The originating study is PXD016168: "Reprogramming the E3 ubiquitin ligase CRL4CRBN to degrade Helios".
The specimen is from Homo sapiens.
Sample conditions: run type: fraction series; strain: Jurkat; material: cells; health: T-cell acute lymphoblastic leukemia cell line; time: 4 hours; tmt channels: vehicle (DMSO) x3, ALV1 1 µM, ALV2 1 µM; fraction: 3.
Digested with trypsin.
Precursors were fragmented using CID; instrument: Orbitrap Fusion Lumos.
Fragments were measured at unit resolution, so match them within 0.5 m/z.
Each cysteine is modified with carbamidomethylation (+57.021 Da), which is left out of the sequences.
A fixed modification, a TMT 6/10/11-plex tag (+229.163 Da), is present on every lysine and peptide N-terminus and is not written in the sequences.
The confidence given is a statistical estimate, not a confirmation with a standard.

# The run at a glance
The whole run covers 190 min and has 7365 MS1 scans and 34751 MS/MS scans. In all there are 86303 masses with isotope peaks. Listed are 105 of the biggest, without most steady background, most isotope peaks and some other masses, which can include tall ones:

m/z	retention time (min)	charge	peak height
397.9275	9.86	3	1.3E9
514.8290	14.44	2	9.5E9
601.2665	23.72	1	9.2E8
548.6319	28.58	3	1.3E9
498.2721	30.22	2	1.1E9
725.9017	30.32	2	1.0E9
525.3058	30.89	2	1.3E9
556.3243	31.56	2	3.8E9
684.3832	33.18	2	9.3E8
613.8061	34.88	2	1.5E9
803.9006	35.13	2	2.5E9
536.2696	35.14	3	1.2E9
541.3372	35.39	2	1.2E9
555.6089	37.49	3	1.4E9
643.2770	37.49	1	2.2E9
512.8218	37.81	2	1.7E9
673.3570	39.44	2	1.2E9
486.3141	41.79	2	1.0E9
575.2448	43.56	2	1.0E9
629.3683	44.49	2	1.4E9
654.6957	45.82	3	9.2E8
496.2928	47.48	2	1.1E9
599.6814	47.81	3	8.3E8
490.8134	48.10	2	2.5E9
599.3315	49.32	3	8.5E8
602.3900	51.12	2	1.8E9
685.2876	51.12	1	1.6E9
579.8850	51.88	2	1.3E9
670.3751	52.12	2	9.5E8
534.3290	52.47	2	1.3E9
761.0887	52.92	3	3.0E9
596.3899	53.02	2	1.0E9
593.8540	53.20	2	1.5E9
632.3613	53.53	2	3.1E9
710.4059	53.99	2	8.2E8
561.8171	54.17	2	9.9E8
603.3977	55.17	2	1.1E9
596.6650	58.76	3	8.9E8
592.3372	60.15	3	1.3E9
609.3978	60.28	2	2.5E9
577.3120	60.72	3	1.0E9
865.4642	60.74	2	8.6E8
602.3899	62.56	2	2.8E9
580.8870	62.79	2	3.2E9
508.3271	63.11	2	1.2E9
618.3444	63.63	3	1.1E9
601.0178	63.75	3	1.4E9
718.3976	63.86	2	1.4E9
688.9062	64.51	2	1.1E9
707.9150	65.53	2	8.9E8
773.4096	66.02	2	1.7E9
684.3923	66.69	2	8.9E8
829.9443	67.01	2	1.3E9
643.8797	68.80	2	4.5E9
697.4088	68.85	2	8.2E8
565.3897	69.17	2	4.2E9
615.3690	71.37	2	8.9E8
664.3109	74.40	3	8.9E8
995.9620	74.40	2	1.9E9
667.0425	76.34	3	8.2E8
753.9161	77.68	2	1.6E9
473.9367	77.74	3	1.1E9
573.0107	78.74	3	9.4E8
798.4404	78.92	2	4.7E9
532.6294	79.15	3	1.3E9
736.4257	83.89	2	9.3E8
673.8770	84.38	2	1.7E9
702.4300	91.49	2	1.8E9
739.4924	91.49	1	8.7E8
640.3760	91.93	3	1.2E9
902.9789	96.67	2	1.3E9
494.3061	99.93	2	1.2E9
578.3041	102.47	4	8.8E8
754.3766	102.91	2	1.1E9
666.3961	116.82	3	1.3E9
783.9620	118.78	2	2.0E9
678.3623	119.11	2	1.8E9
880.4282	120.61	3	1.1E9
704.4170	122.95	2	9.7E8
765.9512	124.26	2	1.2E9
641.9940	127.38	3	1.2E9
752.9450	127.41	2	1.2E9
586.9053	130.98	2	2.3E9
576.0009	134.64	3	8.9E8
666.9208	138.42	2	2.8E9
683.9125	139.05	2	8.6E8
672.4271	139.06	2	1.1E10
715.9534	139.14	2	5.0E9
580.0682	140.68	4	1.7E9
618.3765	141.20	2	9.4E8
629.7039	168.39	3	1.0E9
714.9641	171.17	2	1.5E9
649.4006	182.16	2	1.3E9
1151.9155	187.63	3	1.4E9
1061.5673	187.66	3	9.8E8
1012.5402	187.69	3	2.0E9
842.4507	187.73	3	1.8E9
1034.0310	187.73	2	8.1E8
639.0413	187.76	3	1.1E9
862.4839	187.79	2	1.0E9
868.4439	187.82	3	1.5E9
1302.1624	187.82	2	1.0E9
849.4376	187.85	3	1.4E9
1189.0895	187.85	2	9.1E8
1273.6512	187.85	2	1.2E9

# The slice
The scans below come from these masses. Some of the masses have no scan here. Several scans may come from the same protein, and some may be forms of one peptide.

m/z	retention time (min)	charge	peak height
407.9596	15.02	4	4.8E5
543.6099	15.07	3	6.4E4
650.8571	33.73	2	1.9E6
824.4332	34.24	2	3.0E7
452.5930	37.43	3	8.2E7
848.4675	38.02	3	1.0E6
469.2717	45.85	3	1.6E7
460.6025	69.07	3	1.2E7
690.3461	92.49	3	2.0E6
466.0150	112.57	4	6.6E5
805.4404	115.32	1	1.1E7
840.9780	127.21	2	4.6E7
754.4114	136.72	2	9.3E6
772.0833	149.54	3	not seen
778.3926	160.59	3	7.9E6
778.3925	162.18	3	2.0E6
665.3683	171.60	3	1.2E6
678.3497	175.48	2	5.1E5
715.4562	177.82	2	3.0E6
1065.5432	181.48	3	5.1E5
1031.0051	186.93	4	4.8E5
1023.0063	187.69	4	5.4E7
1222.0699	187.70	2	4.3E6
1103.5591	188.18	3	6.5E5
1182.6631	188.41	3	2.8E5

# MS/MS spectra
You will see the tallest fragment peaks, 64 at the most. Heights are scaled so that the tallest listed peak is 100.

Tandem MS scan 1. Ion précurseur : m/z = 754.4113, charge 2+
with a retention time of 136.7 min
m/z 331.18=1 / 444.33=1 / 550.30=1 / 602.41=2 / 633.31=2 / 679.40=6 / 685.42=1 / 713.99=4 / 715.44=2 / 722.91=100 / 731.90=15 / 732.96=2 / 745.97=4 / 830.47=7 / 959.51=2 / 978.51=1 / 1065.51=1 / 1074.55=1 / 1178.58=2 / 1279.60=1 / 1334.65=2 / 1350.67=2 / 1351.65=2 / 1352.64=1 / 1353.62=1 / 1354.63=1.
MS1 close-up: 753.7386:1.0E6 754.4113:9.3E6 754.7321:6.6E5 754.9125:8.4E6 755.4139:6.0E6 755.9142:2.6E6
Peaks accounted for: 602.41 [a3]
Putative IDs:
1. TLWENLSM[+15.9949]IR - toss-up, 60%
From: DNA-binding protein SATB1 (SATB1, Q01826), if the peptide is right

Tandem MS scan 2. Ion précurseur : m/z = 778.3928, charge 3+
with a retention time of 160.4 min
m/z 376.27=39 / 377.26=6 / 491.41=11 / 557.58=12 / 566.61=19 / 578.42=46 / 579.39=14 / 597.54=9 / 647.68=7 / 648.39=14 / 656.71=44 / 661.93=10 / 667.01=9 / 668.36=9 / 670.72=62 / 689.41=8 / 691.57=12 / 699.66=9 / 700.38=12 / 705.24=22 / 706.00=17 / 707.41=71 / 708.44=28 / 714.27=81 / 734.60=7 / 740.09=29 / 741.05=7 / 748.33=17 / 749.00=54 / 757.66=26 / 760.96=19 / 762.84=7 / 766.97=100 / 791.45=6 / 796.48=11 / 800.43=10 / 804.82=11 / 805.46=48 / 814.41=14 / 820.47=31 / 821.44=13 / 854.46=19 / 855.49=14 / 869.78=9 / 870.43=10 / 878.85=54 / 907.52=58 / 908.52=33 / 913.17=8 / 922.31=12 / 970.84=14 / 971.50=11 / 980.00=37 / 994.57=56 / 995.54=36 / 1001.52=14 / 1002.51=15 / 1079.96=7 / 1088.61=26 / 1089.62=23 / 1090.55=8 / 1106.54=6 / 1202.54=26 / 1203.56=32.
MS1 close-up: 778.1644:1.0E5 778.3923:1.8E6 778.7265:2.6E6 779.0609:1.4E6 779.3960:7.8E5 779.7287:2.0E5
Peaks accounted for: 376.27 [y1 +K], 491.41 [y2 +D], 578.42 [y3 +S], 707.41 [y4 +E], 820.47 [y5 +I], 907.52 [y6 +S], 994.57 [y7 +S], 566.61 [y8(2+) +H], 667.01 [y10(2+) +SN], 668.36 [b4], 854.46 [b5 +W], 1001.52 [b6 +F], 1088.61 [b7 +S], 1202.54 [b8 +N], 670.72 [b9(2+) +H], 714.27 [b10(2+) +S], 757.66 [b11(2+) +S], 878.85 [b13(2+) +IE], 922.31 [b14(2+) +S], 689.41 [y4-18], 748.33 [b11-18(2+)], 913.17 [b14-18(2+)], 377.26 [y1 M+1], 579.39 [y3 M+1], 708.44 [y4 M+1], 821.44 [y5 M+1], 908.52 [y6 M+1], 995.54 [y7 M+1]
Putative IDs:
1. SFFGWFSNHSSIESDK - near certain, 99%
From: Testis-specific Y-encoded-like protein 5 (TSPYL5, Q86VY4)

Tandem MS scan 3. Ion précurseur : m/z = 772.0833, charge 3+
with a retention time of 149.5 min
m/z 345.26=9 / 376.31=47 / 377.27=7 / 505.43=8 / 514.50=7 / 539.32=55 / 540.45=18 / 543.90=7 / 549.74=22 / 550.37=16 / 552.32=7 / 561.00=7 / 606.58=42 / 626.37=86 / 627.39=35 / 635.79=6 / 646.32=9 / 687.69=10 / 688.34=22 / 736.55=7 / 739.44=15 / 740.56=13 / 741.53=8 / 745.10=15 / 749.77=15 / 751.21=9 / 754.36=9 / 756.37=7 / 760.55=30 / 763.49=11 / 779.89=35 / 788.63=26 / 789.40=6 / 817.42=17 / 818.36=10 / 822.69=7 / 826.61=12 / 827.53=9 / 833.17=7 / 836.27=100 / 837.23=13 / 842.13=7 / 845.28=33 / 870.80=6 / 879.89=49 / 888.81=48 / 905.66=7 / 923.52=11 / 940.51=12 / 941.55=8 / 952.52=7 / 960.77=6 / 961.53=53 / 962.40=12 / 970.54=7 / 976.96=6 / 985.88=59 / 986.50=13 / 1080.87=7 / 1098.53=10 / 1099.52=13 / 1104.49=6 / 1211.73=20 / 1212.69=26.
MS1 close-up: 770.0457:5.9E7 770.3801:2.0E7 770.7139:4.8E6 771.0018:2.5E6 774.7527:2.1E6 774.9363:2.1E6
Peaks accounted for: 376.31 [y1 +K], 539.32 [y2 +Y], 626.37 [y3 +S], 739.44 [y4 +I], 826.61 [y5 +S], 940.51 [y6 +N], 552.32 [y7(2+) +Y], 749.77 [y11(2+)], 817.42 [b5], 1098.53 [b8 +PLA], 549.74 [b8(2+)], 1211.73 [b9 +I], 606.58 [b9(2+)], 745.10 [b11(2+) +YN], 788.63 [b12(2+) +S], 845.28 [b13(2+) +I], 888.81 [b14(2+) +S], 923.52 [y6-17], 688.34 [a4 or b10(2+)], 377.27 [y1 M+1], 540.45 [y2 M+1], 627.39 [y3 M+1], 818.36 [b5 M+1], 941.55 [y6 M+1]
Putative IDs:
1. ENDQTPLAIYNSISYK - near certain, 99%
From: Tyrosine-protein kinase JAK2 (JAK2, O60674)

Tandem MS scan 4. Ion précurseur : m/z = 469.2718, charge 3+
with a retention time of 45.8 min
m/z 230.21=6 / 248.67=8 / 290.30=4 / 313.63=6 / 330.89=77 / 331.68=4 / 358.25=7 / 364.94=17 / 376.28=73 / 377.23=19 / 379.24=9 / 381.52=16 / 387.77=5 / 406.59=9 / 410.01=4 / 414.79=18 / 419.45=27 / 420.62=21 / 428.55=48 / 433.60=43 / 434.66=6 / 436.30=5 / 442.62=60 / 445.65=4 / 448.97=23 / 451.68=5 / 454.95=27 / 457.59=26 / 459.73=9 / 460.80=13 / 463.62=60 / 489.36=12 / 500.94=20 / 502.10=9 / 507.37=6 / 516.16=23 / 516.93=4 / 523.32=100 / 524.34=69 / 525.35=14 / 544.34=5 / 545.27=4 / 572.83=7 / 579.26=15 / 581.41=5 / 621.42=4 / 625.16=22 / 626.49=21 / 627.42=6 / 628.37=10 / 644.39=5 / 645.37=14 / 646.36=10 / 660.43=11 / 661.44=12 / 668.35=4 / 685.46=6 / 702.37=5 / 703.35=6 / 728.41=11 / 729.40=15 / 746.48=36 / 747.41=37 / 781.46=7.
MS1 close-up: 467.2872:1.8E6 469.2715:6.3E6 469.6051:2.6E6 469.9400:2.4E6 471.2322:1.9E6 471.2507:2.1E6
Peaks accounted for: 376.28 [y1 +K], 523.32 [y2 +F], 660.43 [y3 +H], 330.89 [y3(2+)], 381.52 [y4(2+) +T], 544.34 [b2 +QW], 645.37 [b3 +T], 746.48 [b4 +T], 442.62 [b5(2+) +H], 628.37 [b3-17], 728.41 [b4-18], 364.94 [b4-18(2+)], 463.62 [precursor-18(3+)], 377.23 [y1 M+1]
Putative IDs:
1. QWTTHFK - near certain, 99%
From: Zinc-regulated GTPase metalloprotein activator 1E (ZNG1E, Q5RIA9) (or a close relative)

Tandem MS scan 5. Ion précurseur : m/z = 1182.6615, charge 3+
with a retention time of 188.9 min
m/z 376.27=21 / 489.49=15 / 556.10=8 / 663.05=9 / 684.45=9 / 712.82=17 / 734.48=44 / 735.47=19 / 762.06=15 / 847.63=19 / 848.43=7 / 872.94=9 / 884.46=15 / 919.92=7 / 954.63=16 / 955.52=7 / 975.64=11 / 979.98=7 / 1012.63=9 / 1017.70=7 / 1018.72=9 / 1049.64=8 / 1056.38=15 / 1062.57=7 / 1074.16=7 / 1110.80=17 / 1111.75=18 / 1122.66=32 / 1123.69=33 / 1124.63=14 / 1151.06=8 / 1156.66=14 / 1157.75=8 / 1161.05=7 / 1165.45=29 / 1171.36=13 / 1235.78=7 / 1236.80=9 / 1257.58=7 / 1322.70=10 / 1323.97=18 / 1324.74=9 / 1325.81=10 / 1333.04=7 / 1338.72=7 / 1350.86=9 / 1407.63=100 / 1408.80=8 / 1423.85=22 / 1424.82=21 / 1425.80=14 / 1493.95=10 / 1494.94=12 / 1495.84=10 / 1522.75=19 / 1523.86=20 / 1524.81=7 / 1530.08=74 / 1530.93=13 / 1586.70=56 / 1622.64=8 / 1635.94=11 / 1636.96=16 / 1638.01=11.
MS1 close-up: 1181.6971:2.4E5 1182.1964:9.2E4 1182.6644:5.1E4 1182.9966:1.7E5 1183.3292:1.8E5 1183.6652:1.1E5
Peaks accounted for: 376.27 [y1 +K], 489.49 [y2 +I], 734.48 [y4 +NM], 847.63 [y5 +I], 975.64 [y6 +Q], 1122.66 [y7 +F], 1235.78 [y8 +I], 1322.70 [y9 +S], 1493.95 [y11 +GN], 1012.63 [y16(2+)], 1062.57 [y17(2+) +V], 1111.75 [y18(2+) +V], 1161.05 [y19(2+) +V], 684.45 [b4], 954.63 [b7 +AQA], 1110.80 [b9 +GV], 556.10 [b9(2+)], 663.05 [b11(2+) +DV], 1423.85 [b12 +V], 762.06 [b13(2+) +V], 1635.94 [b14 +L], 1494.94 [a13], 735.47 [y4 M+1], 955.52 [b7 M+1], 1424.82 [b12 M+1]
Putative IDs:
1. LDLLAQAGVDVVVLDSSQGNSIFQINMIK - near certain, 99%
From: Inosine-5'-monophosphate dehydrogenase 2 (IMPDH2, P12268)

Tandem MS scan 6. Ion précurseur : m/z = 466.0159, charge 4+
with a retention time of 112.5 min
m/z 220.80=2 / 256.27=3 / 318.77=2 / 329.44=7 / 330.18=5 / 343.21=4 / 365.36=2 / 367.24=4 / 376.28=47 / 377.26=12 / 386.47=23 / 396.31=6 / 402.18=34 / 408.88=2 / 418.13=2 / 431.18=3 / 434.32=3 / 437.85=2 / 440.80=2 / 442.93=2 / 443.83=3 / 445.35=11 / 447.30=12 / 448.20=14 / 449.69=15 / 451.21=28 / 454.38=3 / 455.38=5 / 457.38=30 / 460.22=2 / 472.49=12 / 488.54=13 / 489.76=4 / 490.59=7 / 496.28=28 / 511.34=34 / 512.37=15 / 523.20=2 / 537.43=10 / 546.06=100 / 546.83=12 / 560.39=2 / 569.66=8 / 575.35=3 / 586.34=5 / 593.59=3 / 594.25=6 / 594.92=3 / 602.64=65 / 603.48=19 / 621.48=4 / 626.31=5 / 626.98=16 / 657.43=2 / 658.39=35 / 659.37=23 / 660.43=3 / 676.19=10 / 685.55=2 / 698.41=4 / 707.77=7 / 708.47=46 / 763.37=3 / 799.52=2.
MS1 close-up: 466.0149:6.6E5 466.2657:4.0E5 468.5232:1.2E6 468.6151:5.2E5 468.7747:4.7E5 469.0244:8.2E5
Peaks accounted for: 376.28 [y1 +K], 447.30 [y2 +A], 488.54 [y6(2+)], 546.06 [y7(2+) +D], 602.64 [y8(2+) +L], 402.18 [y8(3+)], 676.19 [y9(2+) +F], 451.21 [y9(3+)], 343.21 [b1 +L], 511.34 [b3 +PA], 658.39 [b4 +F], 386.47 [b5(2+) +L], 569.66 [b8(2+) +DNH], 626.31 [b9(2+) +N], 377.26 [y1 M+1], 512.37 [b3 M+1]
Putative IDs:
1. LPAFLDNHNYAK - near certain, 99%
From: Ubiquitin carboxyl-terminal hydrolase BAP1 (BAP1, Q92560)

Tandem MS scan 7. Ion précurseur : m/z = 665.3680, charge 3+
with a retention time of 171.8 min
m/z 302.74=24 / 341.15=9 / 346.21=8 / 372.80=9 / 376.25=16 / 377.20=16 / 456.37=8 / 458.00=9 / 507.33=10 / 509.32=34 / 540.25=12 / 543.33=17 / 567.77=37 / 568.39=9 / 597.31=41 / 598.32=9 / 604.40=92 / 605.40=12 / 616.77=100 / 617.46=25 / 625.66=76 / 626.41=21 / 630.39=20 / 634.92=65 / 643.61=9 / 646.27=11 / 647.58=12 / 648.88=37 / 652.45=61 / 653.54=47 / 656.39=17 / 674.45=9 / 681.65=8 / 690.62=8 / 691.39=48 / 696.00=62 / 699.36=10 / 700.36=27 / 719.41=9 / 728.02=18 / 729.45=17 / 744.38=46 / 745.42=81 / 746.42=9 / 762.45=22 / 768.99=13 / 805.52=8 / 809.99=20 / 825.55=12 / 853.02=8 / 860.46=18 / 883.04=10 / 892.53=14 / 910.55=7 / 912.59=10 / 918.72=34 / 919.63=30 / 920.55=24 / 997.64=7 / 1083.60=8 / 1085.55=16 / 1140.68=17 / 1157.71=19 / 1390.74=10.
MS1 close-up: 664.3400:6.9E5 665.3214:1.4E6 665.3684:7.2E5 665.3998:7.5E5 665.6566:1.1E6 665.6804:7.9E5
Peaks accounted for: 376.25 [y1 +K], 507.33 [y2 +M], 604.40 [y3 +P], 302.74 [y3(2+)], 691.39 [y4 +S], 346.21 [y4(2+)], 762.45 [y5 +A], 625.66 [y9(2+)], 674.45 [b4], 745.42 [b5 +A], 1085.55 [b8 +PDQ], 616.77 [b9(2+) +F], 652.45 [b10(2+) +A], 1390.74 [b11 +S], 696.00 [b11(2+)], 744.38 [b12(2+) +P], 809.99 [b13(2+) +M], 892.53 [y6-17], 656.39 [b4-18], 643.61 [b10-18(2+)], 543.33 [b8(2+) or b3-18], 605.40 [y3 M+1], 746.42 [b5 M+1]
Putative IDs:
1. ISMLAPDQFASPMK - near certain, 98%
From: Sister chromatid cohesion protein PDS5 homolog A (PDS5A, Q29RF7)

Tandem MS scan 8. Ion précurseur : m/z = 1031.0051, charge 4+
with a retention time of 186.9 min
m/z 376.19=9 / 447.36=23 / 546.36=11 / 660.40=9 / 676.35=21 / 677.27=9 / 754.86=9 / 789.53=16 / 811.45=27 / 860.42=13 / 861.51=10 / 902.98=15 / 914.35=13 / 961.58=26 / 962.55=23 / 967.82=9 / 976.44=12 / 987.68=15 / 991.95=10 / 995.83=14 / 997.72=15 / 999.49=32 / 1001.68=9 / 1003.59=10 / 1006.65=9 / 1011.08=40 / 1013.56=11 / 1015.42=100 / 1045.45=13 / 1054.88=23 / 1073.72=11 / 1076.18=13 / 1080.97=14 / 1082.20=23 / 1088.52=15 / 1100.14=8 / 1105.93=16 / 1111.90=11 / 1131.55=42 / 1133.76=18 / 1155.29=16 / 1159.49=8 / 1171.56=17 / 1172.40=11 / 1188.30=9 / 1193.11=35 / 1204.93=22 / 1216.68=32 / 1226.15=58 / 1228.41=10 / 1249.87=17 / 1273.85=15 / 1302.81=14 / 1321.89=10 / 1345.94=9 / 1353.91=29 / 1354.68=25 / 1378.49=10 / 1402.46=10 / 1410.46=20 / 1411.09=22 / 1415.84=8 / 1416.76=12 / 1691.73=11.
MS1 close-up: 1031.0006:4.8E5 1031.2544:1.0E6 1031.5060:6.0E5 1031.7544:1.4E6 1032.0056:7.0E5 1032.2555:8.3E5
Peaks accounted for: 376.19 [y1 +K], 447.36 [y2 +A], 546.36 [y3 +V], 660.40 [y4 +N], 789.53 [y5 +E], 860.42 [y6 +A], 961.58 [y7 +T], 1080.97 [y17(2+)], 1410.46 [y23(2+)], 676.35 [b4], 1302.81 [b10], 997.72 [b24(3+)], 1171.56 [b9-18], 987.68 [y15(2+) or b7], 1273.85 [y21(2+) or b21(2+)], 1353.91 [y22(2+) or b22(2+)], 1415.84 [y11 or b11], 677.27 [b4 M+1], 1172.40 [b9-18 M+1]
Putative IDs:
1. IGEM[+15.9949]PLTDSILCDGLTDAFHNCHM[+15.9949]GITAENVAK - near certain, 99%
From: Acetyl-CoA acetyltransferase, cytosolic (ACAT2, Q9BWD1)

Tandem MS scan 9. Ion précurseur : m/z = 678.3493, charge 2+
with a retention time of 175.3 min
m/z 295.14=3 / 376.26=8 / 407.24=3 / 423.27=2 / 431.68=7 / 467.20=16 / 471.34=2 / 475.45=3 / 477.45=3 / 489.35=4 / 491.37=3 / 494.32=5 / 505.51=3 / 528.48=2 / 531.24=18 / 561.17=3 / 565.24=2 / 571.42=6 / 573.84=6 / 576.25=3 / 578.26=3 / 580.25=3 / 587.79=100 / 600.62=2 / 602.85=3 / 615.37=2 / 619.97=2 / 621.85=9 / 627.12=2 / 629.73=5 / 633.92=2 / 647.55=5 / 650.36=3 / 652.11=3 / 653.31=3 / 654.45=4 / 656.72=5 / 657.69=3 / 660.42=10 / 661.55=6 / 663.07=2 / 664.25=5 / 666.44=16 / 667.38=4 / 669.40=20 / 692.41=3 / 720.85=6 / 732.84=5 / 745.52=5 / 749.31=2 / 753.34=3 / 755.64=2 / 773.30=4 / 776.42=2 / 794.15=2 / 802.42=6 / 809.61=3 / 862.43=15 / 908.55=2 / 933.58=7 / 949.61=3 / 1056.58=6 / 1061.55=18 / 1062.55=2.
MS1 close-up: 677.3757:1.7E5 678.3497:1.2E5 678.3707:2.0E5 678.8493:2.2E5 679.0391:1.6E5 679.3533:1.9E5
Peaks accounted for: 295.14 [y2 +LY], 423.27 [y3 +Q], 494.32 [y4 +A], 692.41 [b4], 749.31 [b5 +G], 862.43 [b6 +L], 933.58 [b7 +A], 1061.55 [b8 +Q], 669.40 [precursor-18(2+)], 1062.55 [b8 M+1]
Putative IDs:
1. EAMMGLAQLY - toss-up, 60%
2. EAMMGLAQIY - toss-up, 40%
From: Sister chromatid cohesion protein PDS5 homolog A (PDS5A, Q29RF7) (or a close relative)

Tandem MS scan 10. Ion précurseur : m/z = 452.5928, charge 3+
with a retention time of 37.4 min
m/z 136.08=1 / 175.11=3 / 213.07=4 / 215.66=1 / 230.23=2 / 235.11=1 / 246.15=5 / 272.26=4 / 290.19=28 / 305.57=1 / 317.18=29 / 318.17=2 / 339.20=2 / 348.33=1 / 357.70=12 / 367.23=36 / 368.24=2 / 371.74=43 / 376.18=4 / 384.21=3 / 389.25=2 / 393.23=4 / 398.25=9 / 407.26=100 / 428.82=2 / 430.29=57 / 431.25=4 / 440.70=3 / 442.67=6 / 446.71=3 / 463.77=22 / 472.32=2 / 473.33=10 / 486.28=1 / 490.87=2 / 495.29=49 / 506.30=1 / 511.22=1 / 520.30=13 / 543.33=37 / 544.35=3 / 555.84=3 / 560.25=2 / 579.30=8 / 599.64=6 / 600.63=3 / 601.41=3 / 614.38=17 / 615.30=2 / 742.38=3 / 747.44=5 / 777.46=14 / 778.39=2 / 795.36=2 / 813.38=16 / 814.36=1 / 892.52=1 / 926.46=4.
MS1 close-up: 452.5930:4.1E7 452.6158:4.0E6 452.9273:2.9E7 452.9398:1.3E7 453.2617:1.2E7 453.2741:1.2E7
Peaks accounted for: 175.11 [y1 +R], 246.15 [y2 +A], 317.18 [y3 +A], 430.29 [y4 +L], 543.33 [y5 +I], 272.26 [y5(2+)], 614.38 [y6 +A], 777.46 [y7 +Y], 389.25 [y7(2+)], 892.52 [y8 +D], 495.29 [y9(2+) +P], 367.23 [b1 +H], 579.30 [b3 +PD], 290.19 [b3(2+)], 742.38 [b4 +Y], 371.74 [b4(2+)], 813.38 [b5 +A], 407.26 [b5(2+)], 926.46 [b6 +I], 463.77 [b6(2+)], 520.30 [b7(2+) +L], 555.84 [b8(2+) +A], 398.25 [b5-18(2+)], 136.08 [Y immonium], 368.24 [b1 M+1], 431.25 [y4 M+1], 544.35 [y5 M+1], 615.30 [y6 M+1], 778.39 [y7 M+1], 814.36 [b5 M+1]
Putative IDs:
1. HPDYAILAAR - near certain, 99%
From: Ribonucleoside-diphosphate reductase large subunit (RRM1, P23921)

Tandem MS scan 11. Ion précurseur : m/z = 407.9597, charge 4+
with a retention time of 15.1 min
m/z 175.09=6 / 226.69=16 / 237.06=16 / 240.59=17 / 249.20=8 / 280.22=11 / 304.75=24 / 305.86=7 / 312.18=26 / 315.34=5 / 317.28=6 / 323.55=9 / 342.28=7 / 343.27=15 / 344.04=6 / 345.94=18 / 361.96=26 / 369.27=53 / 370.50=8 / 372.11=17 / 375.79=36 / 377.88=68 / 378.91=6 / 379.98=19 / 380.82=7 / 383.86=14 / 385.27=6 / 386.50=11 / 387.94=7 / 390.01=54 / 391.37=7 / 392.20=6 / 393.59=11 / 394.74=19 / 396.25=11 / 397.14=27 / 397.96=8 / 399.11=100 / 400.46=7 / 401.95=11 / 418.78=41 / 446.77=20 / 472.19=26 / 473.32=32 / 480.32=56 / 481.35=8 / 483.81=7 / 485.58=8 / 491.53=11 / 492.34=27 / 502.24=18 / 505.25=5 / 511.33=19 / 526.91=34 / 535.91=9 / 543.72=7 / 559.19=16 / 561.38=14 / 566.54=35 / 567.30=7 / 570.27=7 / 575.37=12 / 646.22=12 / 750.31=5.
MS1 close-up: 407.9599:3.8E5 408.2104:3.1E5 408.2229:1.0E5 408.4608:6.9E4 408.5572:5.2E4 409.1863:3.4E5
Peaks accounted for: 175.09 [y1 +R], 312.18 [y2 +H], 472.19 [y3 +C], 559.19 [y4 +S], 280.22 [y4(2+)], 646.22 [y5 +S], 323.55 [y5(2+)], 397.14 [y6(2+) +F], 446.77 [y7(2+) +V], 511.33 [y8(2+) +E], 575.37 [y9(2+) +Q], 343.27 [b1 +I], 480.32 [b2 +H], 304.75 [b3(2+) +Q], 369.27 [b4(2+) +E], 418.78 [b5(2+) +V], 492.34 [b6(2+) +F], 535.91 [b7(2+) +S], 526.91 [b7-18(2+)], 481.35 [b2 M+1]
Putative IDs:
1. IHQEVFSSCHR - near certain, 99%
From: Kinetochore-associated protein NSL1 homolog (NSL1, Q96IY1)

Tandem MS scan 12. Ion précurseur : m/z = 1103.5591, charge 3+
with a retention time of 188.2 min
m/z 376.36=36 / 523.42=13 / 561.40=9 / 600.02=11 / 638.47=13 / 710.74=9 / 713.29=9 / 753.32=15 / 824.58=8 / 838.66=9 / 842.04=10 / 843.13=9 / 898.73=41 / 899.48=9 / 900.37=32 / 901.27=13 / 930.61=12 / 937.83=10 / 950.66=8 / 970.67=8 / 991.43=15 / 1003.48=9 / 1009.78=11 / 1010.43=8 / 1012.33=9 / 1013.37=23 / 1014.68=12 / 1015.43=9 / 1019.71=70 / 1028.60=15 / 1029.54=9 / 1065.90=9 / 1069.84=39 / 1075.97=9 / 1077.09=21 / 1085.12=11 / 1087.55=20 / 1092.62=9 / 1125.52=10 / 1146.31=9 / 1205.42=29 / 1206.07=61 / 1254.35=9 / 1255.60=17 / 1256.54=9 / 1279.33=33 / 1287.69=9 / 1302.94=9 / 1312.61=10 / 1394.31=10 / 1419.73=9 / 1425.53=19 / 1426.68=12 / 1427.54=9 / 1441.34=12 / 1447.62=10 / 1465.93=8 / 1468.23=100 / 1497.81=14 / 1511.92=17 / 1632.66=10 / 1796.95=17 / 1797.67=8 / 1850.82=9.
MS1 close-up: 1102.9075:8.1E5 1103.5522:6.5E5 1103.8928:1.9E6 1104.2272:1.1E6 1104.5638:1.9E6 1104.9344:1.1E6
Peaks accounted for: 376.36 [y1 +K], 523.42 [y2 +F], 638.47 [y3 +D], 753.32 [y4 +D], 900.37 [y5 +F], 1013.37 [y6 +L], 1312.61 [b11], 1425.53 [b12 +I], 842.04 [b15(2+) +AEG], 898.73 [b16(2+) +L], 1205.42 [b22(2+)], 901.27 [y5 M+1]
Putative IDs:
1. FMGGGGESCSLIAEGLSTALQLFDDFK - very likely, 90%
From: Mediator of RNA polymerase II transcription subunit 25 (MED25, Q71SY5)

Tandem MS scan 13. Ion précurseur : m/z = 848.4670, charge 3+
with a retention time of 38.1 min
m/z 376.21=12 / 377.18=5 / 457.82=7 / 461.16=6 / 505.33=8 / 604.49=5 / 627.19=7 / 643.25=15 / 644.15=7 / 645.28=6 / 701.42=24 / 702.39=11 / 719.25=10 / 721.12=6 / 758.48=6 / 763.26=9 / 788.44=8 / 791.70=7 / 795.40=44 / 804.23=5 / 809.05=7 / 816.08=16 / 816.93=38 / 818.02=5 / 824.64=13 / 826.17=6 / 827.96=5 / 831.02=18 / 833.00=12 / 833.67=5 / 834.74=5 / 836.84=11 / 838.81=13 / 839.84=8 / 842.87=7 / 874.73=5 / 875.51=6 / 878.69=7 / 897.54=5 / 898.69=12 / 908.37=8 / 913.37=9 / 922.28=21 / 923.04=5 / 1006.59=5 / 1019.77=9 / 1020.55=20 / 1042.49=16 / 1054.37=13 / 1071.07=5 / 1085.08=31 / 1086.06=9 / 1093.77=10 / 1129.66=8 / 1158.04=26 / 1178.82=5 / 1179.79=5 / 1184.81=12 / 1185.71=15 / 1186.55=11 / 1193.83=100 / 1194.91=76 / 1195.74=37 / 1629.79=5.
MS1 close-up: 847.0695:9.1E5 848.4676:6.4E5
Peaks accounted for: 376.21 [y1 +K], 505.33 [y2 +E], 604.49 [y3 +V], 701.42 [y4 +P], 788.44 [y5 +S], 875.51 [y6 +S], 1629.79 [y14], 1042.49 [y18(2+)], 461.16 [b3 +GSS], 758.48 [b6 +PSI], 457.82 [b7(2+) +R], 763.26 [b13(2+)], 791.70 [b14(2+) +G], 878.69 [b16(2+) +SS], 922.28 [b17(2+) +S], 897.54 [b7-17], 826.17 [b15-18(2+)], 913.37 [b17-18(2+) or b17-17(2+)], 1019.77 [y8 or b19(2+)], 702.39 [y4 M+1]
Putative IDs:
1. GSSPSIRPIQGSQGSSSPVEK - near certain, 99%
From: Ubiquitin carboxyl-terminal hydrolase BAP1 (BAP1, Q92560)

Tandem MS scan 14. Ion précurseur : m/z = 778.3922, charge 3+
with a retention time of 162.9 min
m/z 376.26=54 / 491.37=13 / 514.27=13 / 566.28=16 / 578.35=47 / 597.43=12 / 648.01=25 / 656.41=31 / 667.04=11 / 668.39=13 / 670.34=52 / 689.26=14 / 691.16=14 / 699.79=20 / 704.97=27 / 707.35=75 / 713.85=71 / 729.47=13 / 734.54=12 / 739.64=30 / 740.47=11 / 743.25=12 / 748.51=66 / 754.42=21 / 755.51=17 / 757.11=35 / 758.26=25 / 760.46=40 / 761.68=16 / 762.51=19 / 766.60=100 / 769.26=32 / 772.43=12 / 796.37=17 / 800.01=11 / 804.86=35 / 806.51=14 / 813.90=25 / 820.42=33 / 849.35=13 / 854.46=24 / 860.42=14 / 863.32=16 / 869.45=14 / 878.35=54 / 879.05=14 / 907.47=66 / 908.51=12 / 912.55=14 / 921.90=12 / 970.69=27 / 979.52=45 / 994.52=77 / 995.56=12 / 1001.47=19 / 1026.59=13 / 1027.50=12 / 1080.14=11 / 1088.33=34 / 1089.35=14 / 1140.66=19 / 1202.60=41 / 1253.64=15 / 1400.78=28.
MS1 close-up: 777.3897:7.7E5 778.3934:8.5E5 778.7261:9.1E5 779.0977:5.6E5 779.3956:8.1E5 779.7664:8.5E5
Same precursor as scan 2, but 2 min later. Recurring here: scan 2's y2, y3, y4, y5, y6, y7, y8(2+) and y10(2+).
Peaks accounted for: 376.26 [y1 +K], 491.37 [y2 +D], 578.35 [y3 +S], 707.35 [y4 +E], 820.42 [y5 +I], 907.47 [y6 +S], 994.52 [y7 +S], 566.28 [y8(2+) +H], 667.04 [y10(2+) +SN], 668.39 [b4], 854.46 [b5 +W], 1001.47 [b6 +F], 1202.60 [b8 +SN], 670.34 [b9(2+) +H], 713.85 [b10(2+) +S], 757.11 [b11(2+) +S], 813.90 [b12(2+) +I], 878.35 [b13(2+) +E], 921.90 [b14(2+) +S], 979.52 [b15(2+) +D], 704.97 [b10-18(2+)], 748.51 [b11-18(2+)], 804.86 [b12-18(2+)], 869.45 [b13-18(2+)], 772.43 [precursor-18(3+)], 908.51 [y6 M+1], 995.56 [y7 M+1]
Putative IDs:
1. SFFGWFSNHSSIESDK - near certain, 99%
From: Testis-specific Y-encoded-like protein 5 (TSPYL5, Q86VY4)

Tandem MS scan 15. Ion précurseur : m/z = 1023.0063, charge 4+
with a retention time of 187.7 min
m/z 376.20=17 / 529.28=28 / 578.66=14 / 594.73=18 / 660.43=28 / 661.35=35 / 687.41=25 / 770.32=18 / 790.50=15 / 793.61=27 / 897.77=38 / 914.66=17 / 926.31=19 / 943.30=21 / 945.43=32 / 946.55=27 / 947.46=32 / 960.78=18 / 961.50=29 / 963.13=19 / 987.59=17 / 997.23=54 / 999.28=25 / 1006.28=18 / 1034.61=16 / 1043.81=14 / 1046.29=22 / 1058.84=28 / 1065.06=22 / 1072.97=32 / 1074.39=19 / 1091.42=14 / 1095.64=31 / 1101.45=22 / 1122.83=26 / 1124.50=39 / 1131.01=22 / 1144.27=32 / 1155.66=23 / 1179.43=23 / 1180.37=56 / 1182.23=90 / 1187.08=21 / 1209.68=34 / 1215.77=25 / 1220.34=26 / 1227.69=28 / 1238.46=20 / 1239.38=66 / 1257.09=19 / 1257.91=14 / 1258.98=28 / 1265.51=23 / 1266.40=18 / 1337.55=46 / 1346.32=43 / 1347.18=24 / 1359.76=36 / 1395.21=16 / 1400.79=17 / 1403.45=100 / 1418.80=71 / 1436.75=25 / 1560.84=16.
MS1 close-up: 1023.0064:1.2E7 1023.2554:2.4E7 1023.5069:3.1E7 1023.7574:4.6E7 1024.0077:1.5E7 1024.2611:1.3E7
Peaks accounted for: 376.20 [y1 +K], 961.50 [y7], 1072.97 [y17(2+)], 1122.83 [y18(2+) +T], 1179.43 [y19(2+) +L], 897.77 [y22(3+) +CDG], 529.28 [b3 +IGE], 1043.81 [b26(3+)], 1182.23 [b30(3+)], 1155.66 [b9-18], 1131.01 [b19-18(2+)], 660.43 [y4 or b4], 1144.27 [y29(3+) or b29(3+)], 1265.51 [y21(2+) or b21(2+)]
Putative IDs:
1. IGEMPLTDSILCDGLTDAFHNCHMGITAENVAK - very likely, 90%
From: Acetyl-CoA acetyltransferase, cytosolic (ACAT2, Q9BWD1)

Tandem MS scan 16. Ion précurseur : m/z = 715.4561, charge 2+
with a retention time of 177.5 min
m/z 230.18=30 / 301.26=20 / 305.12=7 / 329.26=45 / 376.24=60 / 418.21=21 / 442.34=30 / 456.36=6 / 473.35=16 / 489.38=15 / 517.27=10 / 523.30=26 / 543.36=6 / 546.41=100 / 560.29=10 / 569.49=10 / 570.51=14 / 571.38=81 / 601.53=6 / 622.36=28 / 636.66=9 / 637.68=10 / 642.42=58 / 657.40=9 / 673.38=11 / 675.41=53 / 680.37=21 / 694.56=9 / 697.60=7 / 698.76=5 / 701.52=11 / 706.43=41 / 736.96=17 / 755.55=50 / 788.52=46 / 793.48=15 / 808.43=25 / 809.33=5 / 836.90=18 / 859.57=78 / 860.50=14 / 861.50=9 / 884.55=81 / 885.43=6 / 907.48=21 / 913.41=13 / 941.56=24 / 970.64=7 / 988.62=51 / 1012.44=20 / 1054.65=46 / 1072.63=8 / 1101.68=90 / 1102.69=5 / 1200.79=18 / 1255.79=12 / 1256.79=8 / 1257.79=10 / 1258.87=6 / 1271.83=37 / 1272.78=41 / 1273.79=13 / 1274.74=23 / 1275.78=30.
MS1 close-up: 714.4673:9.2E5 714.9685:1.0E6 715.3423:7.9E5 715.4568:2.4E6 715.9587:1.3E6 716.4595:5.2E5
Peaks accounted for: 376.24 [y1 +K], 489.38 [y2 +L], 560.29 [y3 +A], 788.52 [y5 +VE], 988.62 [y7 +AE], 1101.68 [y8 +L], 329.26 [b1 +V], 442.34 [b2 +L], 642.42 [b4 +AE], 941.56 [b7 +VEA], 1054.65 [b8 +L], 543.36 [y3-17], 970.64 [y7-18], 301.26 [a1], 706.43 [precursor-18(2+)], 1102.69 [y8 M+1]
Putative IDs:
1. VLAEVEALK - likely, 80%
2. VLEAVEALK - long shot, 15%
From: Prolyl hydroxylase EGLN2 (EGLN2, Q96KS0), if the peptide is right

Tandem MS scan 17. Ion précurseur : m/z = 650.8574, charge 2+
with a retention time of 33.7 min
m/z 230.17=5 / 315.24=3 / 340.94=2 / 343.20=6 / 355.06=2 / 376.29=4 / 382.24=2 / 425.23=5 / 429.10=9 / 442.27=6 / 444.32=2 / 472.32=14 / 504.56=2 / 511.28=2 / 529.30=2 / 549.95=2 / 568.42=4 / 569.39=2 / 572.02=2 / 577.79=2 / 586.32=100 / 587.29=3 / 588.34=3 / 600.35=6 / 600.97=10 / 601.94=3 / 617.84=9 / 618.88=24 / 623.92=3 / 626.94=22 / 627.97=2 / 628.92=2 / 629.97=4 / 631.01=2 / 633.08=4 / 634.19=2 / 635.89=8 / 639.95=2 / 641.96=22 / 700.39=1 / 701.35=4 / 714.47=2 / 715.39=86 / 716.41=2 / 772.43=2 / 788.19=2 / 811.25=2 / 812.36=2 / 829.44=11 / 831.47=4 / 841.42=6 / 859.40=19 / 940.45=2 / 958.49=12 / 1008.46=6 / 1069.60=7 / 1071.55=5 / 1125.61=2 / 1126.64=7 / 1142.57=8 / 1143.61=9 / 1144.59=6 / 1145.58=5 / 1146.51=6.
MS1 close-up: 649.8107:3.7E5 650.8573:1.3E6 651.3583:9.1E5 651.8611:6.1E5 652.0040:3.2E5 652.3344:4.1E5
Peaks accounted for: 442.27 [y4], 586.32 [y6 +GS], 701.35 [y7 +N[+0.9840]], 829.44 [y8 +Q], 958.49 [y9 +E], 343.20 [b1 +L], 472.32 [b2 +E], 600.35 [b3 +Q], 715.39 [b4 +N[+0.9840]], 772.43 [b5 +G], 859.40 [b6 +S], 1069.60 [b8 +PL], 1126.64 [b9 +G], 425.23 [y4-17], 511.28 [y5-18], 568.42 [y6-18], 940.45 [y9-18], 841.42 [b6-18], 315.24 [a1], 444.32 [a2], 831.47 [a6], 641.96 [precursor-18(2+)], 587.29 [y6 M+1], 716.41 [b4 M+1]
Putative IDs:
1. LEQN[+0.9840]GSPLGR - near certain, 99%
From: DNA-binding protein SATB1 (SATB1, Q01826)

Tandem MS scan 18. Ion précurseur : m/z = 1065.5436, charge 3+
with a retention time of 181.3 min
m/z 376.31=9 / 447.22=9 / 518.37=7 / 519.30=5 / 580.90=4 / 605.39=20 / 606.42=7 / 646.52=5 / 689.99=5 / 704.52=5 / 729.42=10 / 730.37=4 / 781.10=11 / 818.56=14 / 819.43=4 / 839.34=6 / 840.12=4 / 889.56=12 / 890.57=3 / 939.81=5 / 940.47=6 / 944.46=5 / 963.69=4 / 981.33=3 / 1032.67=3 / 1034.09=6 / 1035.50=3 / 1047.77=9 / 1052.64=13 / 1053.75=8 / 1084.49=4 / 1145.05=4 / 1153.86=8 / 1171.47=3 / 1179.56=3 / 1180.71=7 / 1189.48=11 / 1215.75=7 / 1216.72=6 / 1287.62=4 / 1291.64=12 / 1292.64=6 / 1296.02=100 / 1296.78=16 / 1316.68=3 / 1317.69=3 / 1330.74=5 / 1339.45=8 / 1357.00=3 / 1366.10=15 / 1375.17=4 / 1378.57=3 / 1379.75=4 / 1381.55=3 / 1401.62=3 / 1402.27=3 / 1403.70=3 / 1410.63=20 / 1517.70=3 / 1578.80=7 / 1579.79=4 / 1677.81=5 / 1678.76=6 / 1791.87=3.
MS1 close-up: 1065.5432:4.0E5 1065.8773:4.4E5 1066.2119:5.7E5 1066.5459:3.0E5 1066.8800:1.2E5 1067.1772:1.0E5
Peaks accounted for: 376.31 [y1 +K], 447.22 [y2 +A], 518.37 [y3 +A], 605.39 [y4 +S], 704.52 [y5 +V], 818.56 [y6 +N], 889.56 [y7 +A], 1052.64 [y8 +Y], 1215.75 [y9 +Y], 1316.68 [y10 +T], 1403.70 [y11 +S], 1517.70 [y12 +N], 519.30 [b2 +EC], 729.42 [b4 +PL], 944.46 [b6 +SQ], 1291.64 [b9 +SM[+15.9949]I], 1378.57 [b10 +S], 1578.80 [b12 +SI], 1677.81 [b13 +V], 1791.87 [b14 +N], 1153.86 [b18(2+)], 1189.48 [b19(2+) +A], 1296.02 [b21(2+) +NV], 1339.45 [b22(2+) +S], 1410.63 [b24(2+) +AA], 1035.50 [y8-17], 781.10 [b12-18(2+)], 1366.10 [b23-18(2+) or b23-17(2+)], 606.42 [y4 M+1], 730.37 [b4 M+1], 819.43 [y6 M+1], 890.57 [y7 M+1], 1053.75 [y8 M+1], 1216.72 [y9 M+1], 1292.64 [b9 M+1], 1579.79 [b12 M+1]
Putative IDs:
1. ECPLSQSM[+15.9949]ISSIVNSTYYANVSAAK - near certain, 99%
From: DNA-binding protein SATB1 (SATB1, Q01826)

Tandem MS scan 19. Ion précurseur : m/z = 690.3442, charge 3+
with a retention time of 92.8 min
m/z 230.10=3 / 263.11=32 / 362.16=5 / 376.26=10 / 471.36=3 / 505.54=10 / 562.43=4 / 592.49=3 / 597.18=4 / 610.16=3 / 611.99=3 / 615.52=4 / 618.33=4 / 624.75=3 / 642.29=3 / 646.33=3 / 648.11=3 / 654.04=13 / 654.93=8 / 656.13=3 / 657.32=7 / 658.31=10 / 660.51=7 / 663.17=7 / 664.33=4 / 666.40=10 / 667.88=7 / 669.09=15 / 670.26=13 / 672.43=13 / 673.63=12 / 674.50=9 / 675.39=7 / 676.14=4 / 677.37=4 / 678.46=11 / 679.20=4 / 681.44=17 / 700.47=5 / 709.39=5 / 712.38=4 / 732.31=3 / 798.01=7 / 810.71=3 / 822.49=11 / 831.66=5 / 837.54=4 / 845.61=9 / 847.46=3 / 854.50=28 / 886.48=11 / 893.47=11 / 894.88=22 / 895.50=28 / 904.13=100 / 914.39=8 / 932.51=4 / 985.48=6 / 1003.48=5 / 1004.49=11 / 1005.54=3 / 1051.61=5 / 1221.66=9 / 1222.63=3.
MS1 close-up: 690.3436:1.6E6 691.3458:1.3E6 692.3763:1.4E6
Peaks accounted for: 263.11 [y2 +PM[+15.9949]], 362.16 [y3 +V], 646.33 [y6 +NGL], 847.46 [y8 +NS], 709.39 [b5], 822.49 [b6 +I], 893.47 [b7 +A], 1051.61 [b9 +GT], 611.99 [b11(2+) +NG], 669.09 [b12(2+) +N], 712.38 [b13(2+) +S], 798.01 [b15(2+) +NG], 854.50 [b16(2+) +L], 904.13 [b17(2+) +V], 886.48 [y9-18], 932.51 [b8-18], 845.61 [b16-18(2+)], 894.88 [b17-18(2+)], 681.44 [a5]
Putative IDs:
1. ATGSYIAGTNGNSNGLVPM[+15.9949] - near certain, 99%
From: Ribonucleoside-diphosphate reductase large subunit (RRM1, P23921)

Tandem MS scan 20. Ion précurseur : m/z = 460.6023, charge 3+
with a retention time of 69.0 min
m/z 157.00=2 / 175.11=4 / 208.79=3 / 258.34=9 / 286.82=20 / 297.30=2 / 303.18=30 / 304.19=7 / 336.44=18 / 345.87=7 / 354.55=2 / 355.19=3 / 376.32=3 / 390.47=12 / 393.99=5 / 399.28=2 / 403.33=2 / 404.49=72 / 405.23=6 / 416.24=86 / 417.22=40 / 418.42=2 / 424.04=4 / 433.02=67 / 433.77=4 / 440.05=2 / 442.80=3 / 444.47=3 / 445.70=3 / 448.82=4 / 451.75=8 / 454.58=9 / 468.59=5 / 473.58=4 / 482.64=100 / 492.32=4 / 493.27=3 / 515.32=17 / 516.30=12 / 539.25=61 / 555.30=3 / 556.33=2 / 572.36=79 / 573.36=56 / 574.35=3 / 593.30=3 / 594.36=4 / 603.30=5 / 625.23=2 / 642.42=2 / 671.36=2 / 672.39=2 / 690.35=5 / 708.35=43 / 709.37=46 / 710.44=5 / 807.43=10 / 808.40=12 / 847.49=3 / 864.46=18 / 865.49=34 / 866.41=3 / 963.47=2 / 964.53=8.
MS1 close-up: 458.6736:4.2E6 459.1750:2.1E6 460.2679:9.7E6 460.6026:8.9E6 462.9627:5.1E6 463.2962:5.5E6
Peaks accounted for: 175.11 [y1 +R], 303.18 [y2 +Q], 416.24 [y3 +L], 515.32 [y4 +V], 258.34 [y4(2+)], 572.36 [y5 +G], 286.82 [y5(2+)], 671.36 [y6 +V], 336.44 [y6(2+)], 444.47 [y8(2+) +TD], 492.32 [b2 +YV], 593.30 [b3 +T], 708.35 [b4 +D], 807.43 [b5 +V], 404.49 [b5(2+)], 864.46 [b6 +G], 433.02 [b6(2+)], 963.47 [b7 +V], 482.64 [b7(2+)], 539.25 [b8(2+) +L], 555.30 [y5-17], 690.35 [b4-18], 454.58 [precursor-18(3+)]
Putative IDs:
1. YVTDVGVLQR selected as M+1 - near certain, 99%
From: Cell division control protein 45 homolog (CDC45, O75419)

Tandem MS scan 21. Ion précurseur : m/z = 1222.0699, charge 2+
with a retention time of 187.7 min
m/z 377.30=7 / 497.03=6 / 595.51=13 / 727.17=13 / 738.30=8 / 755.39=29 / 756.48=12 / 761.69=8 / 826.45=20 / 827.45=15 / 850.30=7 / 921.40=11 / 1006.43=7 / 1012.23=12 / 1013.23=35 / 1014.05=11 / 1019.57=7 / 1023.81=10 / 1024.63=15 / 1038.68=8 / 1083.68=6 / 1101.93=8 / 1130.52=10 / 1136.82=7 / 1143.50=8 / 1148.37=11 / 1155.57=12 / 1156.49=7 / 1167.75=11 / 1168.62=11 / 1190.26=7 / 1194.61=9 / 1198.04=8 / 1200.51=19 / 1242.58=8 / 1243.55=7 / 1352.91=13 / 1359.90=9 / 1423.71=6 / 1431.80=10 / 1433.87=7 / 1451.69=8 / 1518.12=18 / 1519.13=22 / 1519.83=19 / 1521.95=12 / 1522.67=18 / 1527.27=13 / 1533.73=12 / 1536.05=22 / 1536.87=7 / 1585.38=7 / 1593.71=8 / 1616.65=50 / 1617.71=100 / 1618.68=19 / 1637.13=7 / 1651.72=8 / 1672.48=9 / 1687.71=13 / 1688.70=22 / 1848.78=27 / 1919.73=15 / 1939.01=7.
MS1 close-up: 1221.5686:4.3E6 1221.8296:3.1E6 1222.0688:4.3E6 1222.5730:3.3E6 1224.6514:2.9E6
Peaks accounted for: 850.30 [y6], 921.40 [y7 +A], 1155.57 [y9 +YA], 1242.58 [y10 +S], 1519.83 [y12 +NY], 1616.65 [y13 +P], 1687.71 [y14 +A], 377.30 [b1 +F], 595.51 [b3 +FA], 755.39 [b4 +C], 826.45 [b5 +A], 1200.51 [b8 +PNY], 1521.95 [b11 +SYA], 1024.63 [y17-18(2+)], 1019.57 [b7-18], 1433.87 [b10-17], 1688.70 [b13-17], 1848.78 [b14-17], 756.48 [b4 M+1], 1156.49 [y9 M+1], 1243.55 [y10 M+1]
Putative IDs:
1. FFACAPNYSYAALCECLR selected as M+1 - likely, 80%
2. FFACAPN[+0.9840]YSYAALCECLR - long shot, 20%
From: NudC domain-containing protein 1 (NUDCD1, Q96RS6)

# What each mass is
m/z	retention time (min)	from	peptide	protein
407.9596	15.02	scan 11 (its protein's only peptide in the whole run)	IHQEVFSSCHR	NSL1 (rests on one peptide)
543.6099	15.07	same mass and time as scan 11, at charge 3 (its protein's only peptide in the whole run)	IHQEVFSSCHR	NSL1 (rests on one peptide)
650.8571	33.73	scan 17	LEQN[+0.9840]GSPLGR	SATB1
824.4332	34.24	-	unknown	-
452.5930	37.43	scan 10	HPDYAILAAR	RRM1
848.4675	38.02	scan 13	GSSPSIRPIQGSQGSSSPVEK	BAP1
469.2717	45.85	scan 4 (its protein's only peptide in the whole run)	QWTTHFK	ZNG1E (or a close relative) (rests on one peptide)
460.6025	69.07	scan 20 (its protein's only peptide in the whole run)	YVTDVGVLQR selected as M+1	CDC45 (rests on one peptide)
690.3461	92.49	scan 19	ATGSYIAGTNGNSNGLVPM[+15.9949]	RRM1
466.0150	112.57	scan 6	LPAFLDNHNYAK	BAP1
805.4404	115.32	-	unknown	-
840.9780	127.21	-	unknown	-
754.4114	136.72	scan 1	TLWENLSM[+15.9949]IR (uncertain)	SATB1, if the peptide is right
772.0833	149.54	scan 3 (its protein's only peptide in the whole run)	ENDQTPLAIYNSISYK	JAK2 (rests on one peptide)
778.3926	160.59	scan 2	SFFGWFSNHSSIESDK	TSPYL5
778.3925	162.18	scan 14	SFFGWFSNHSSIESDK	TSPYL5
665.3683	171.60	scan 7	ISMLAPDQFASPMK	PDS5A
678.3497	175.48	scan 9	EAMMGLAQLY (I or L uncertain)	PDS5A (or a close relative)
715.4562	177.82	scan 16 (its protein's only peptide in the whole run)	VLAEVEALK (uncertain)	EGLN2, if the peptide is right (rests on one peptide)
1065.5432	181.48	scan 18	ECPLSQSM[+15.9949]ISSIVNSTYYANVSAAK	SATB1
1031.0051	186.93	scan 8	IGEM[+15.9949]PLTDSILCDGLTDAFHNCHM[+15.9949]GITAENVAK	ACAT2
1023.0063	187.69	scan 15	IGEMPLTDSILCDGLTDAFHNCHMGITAENVAK	ACAT2
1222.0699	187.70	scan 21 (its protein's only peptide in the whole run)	FFACAPNYSYAALCECLR selected as M+1 (uncertain)	NUDCD1 (rests on one peptide)
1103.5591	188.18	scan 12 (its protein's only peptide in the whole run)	FMGGGGESCSLIAEGLSTALQLFDDFK	MED25 (rests on one peptide)
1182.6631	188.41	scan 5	LDLLAQAGVDVVVLDSSQGNSIFQINMIK	IMPDH2

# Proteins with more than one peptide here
- Scans 6 and 13: 2 peptides of Ubiquitin carboxyl-terminal hydrolase BAP1 (BAP1, Q92560). These scans cover residues 357-368 and 581-601 of its 729 residues.
- Scans 7 and 9: 2 peptides of Sister chromatid cohesion protein PDS5 homolog A (PDS5A, Q29RF7). These scans cover residues 417-426 and 783-796 of its 1337 residues. 1 of the peptides could also come from a close relative.
- Scans 10 and 19: 2 peptides of Ribonucleoside-diphosphate reductase large subunit (RRM1, P23921). These scans cover residues 71-80 and 257-275 of its 792 residues.
- Scans 17 and 18: 2 peptides of DNA-binding protein SATB1 (SATB1, Q01826). These scans cover residues 33-42 and 208-232 of its 763 residues. Scan 1 may belong here too.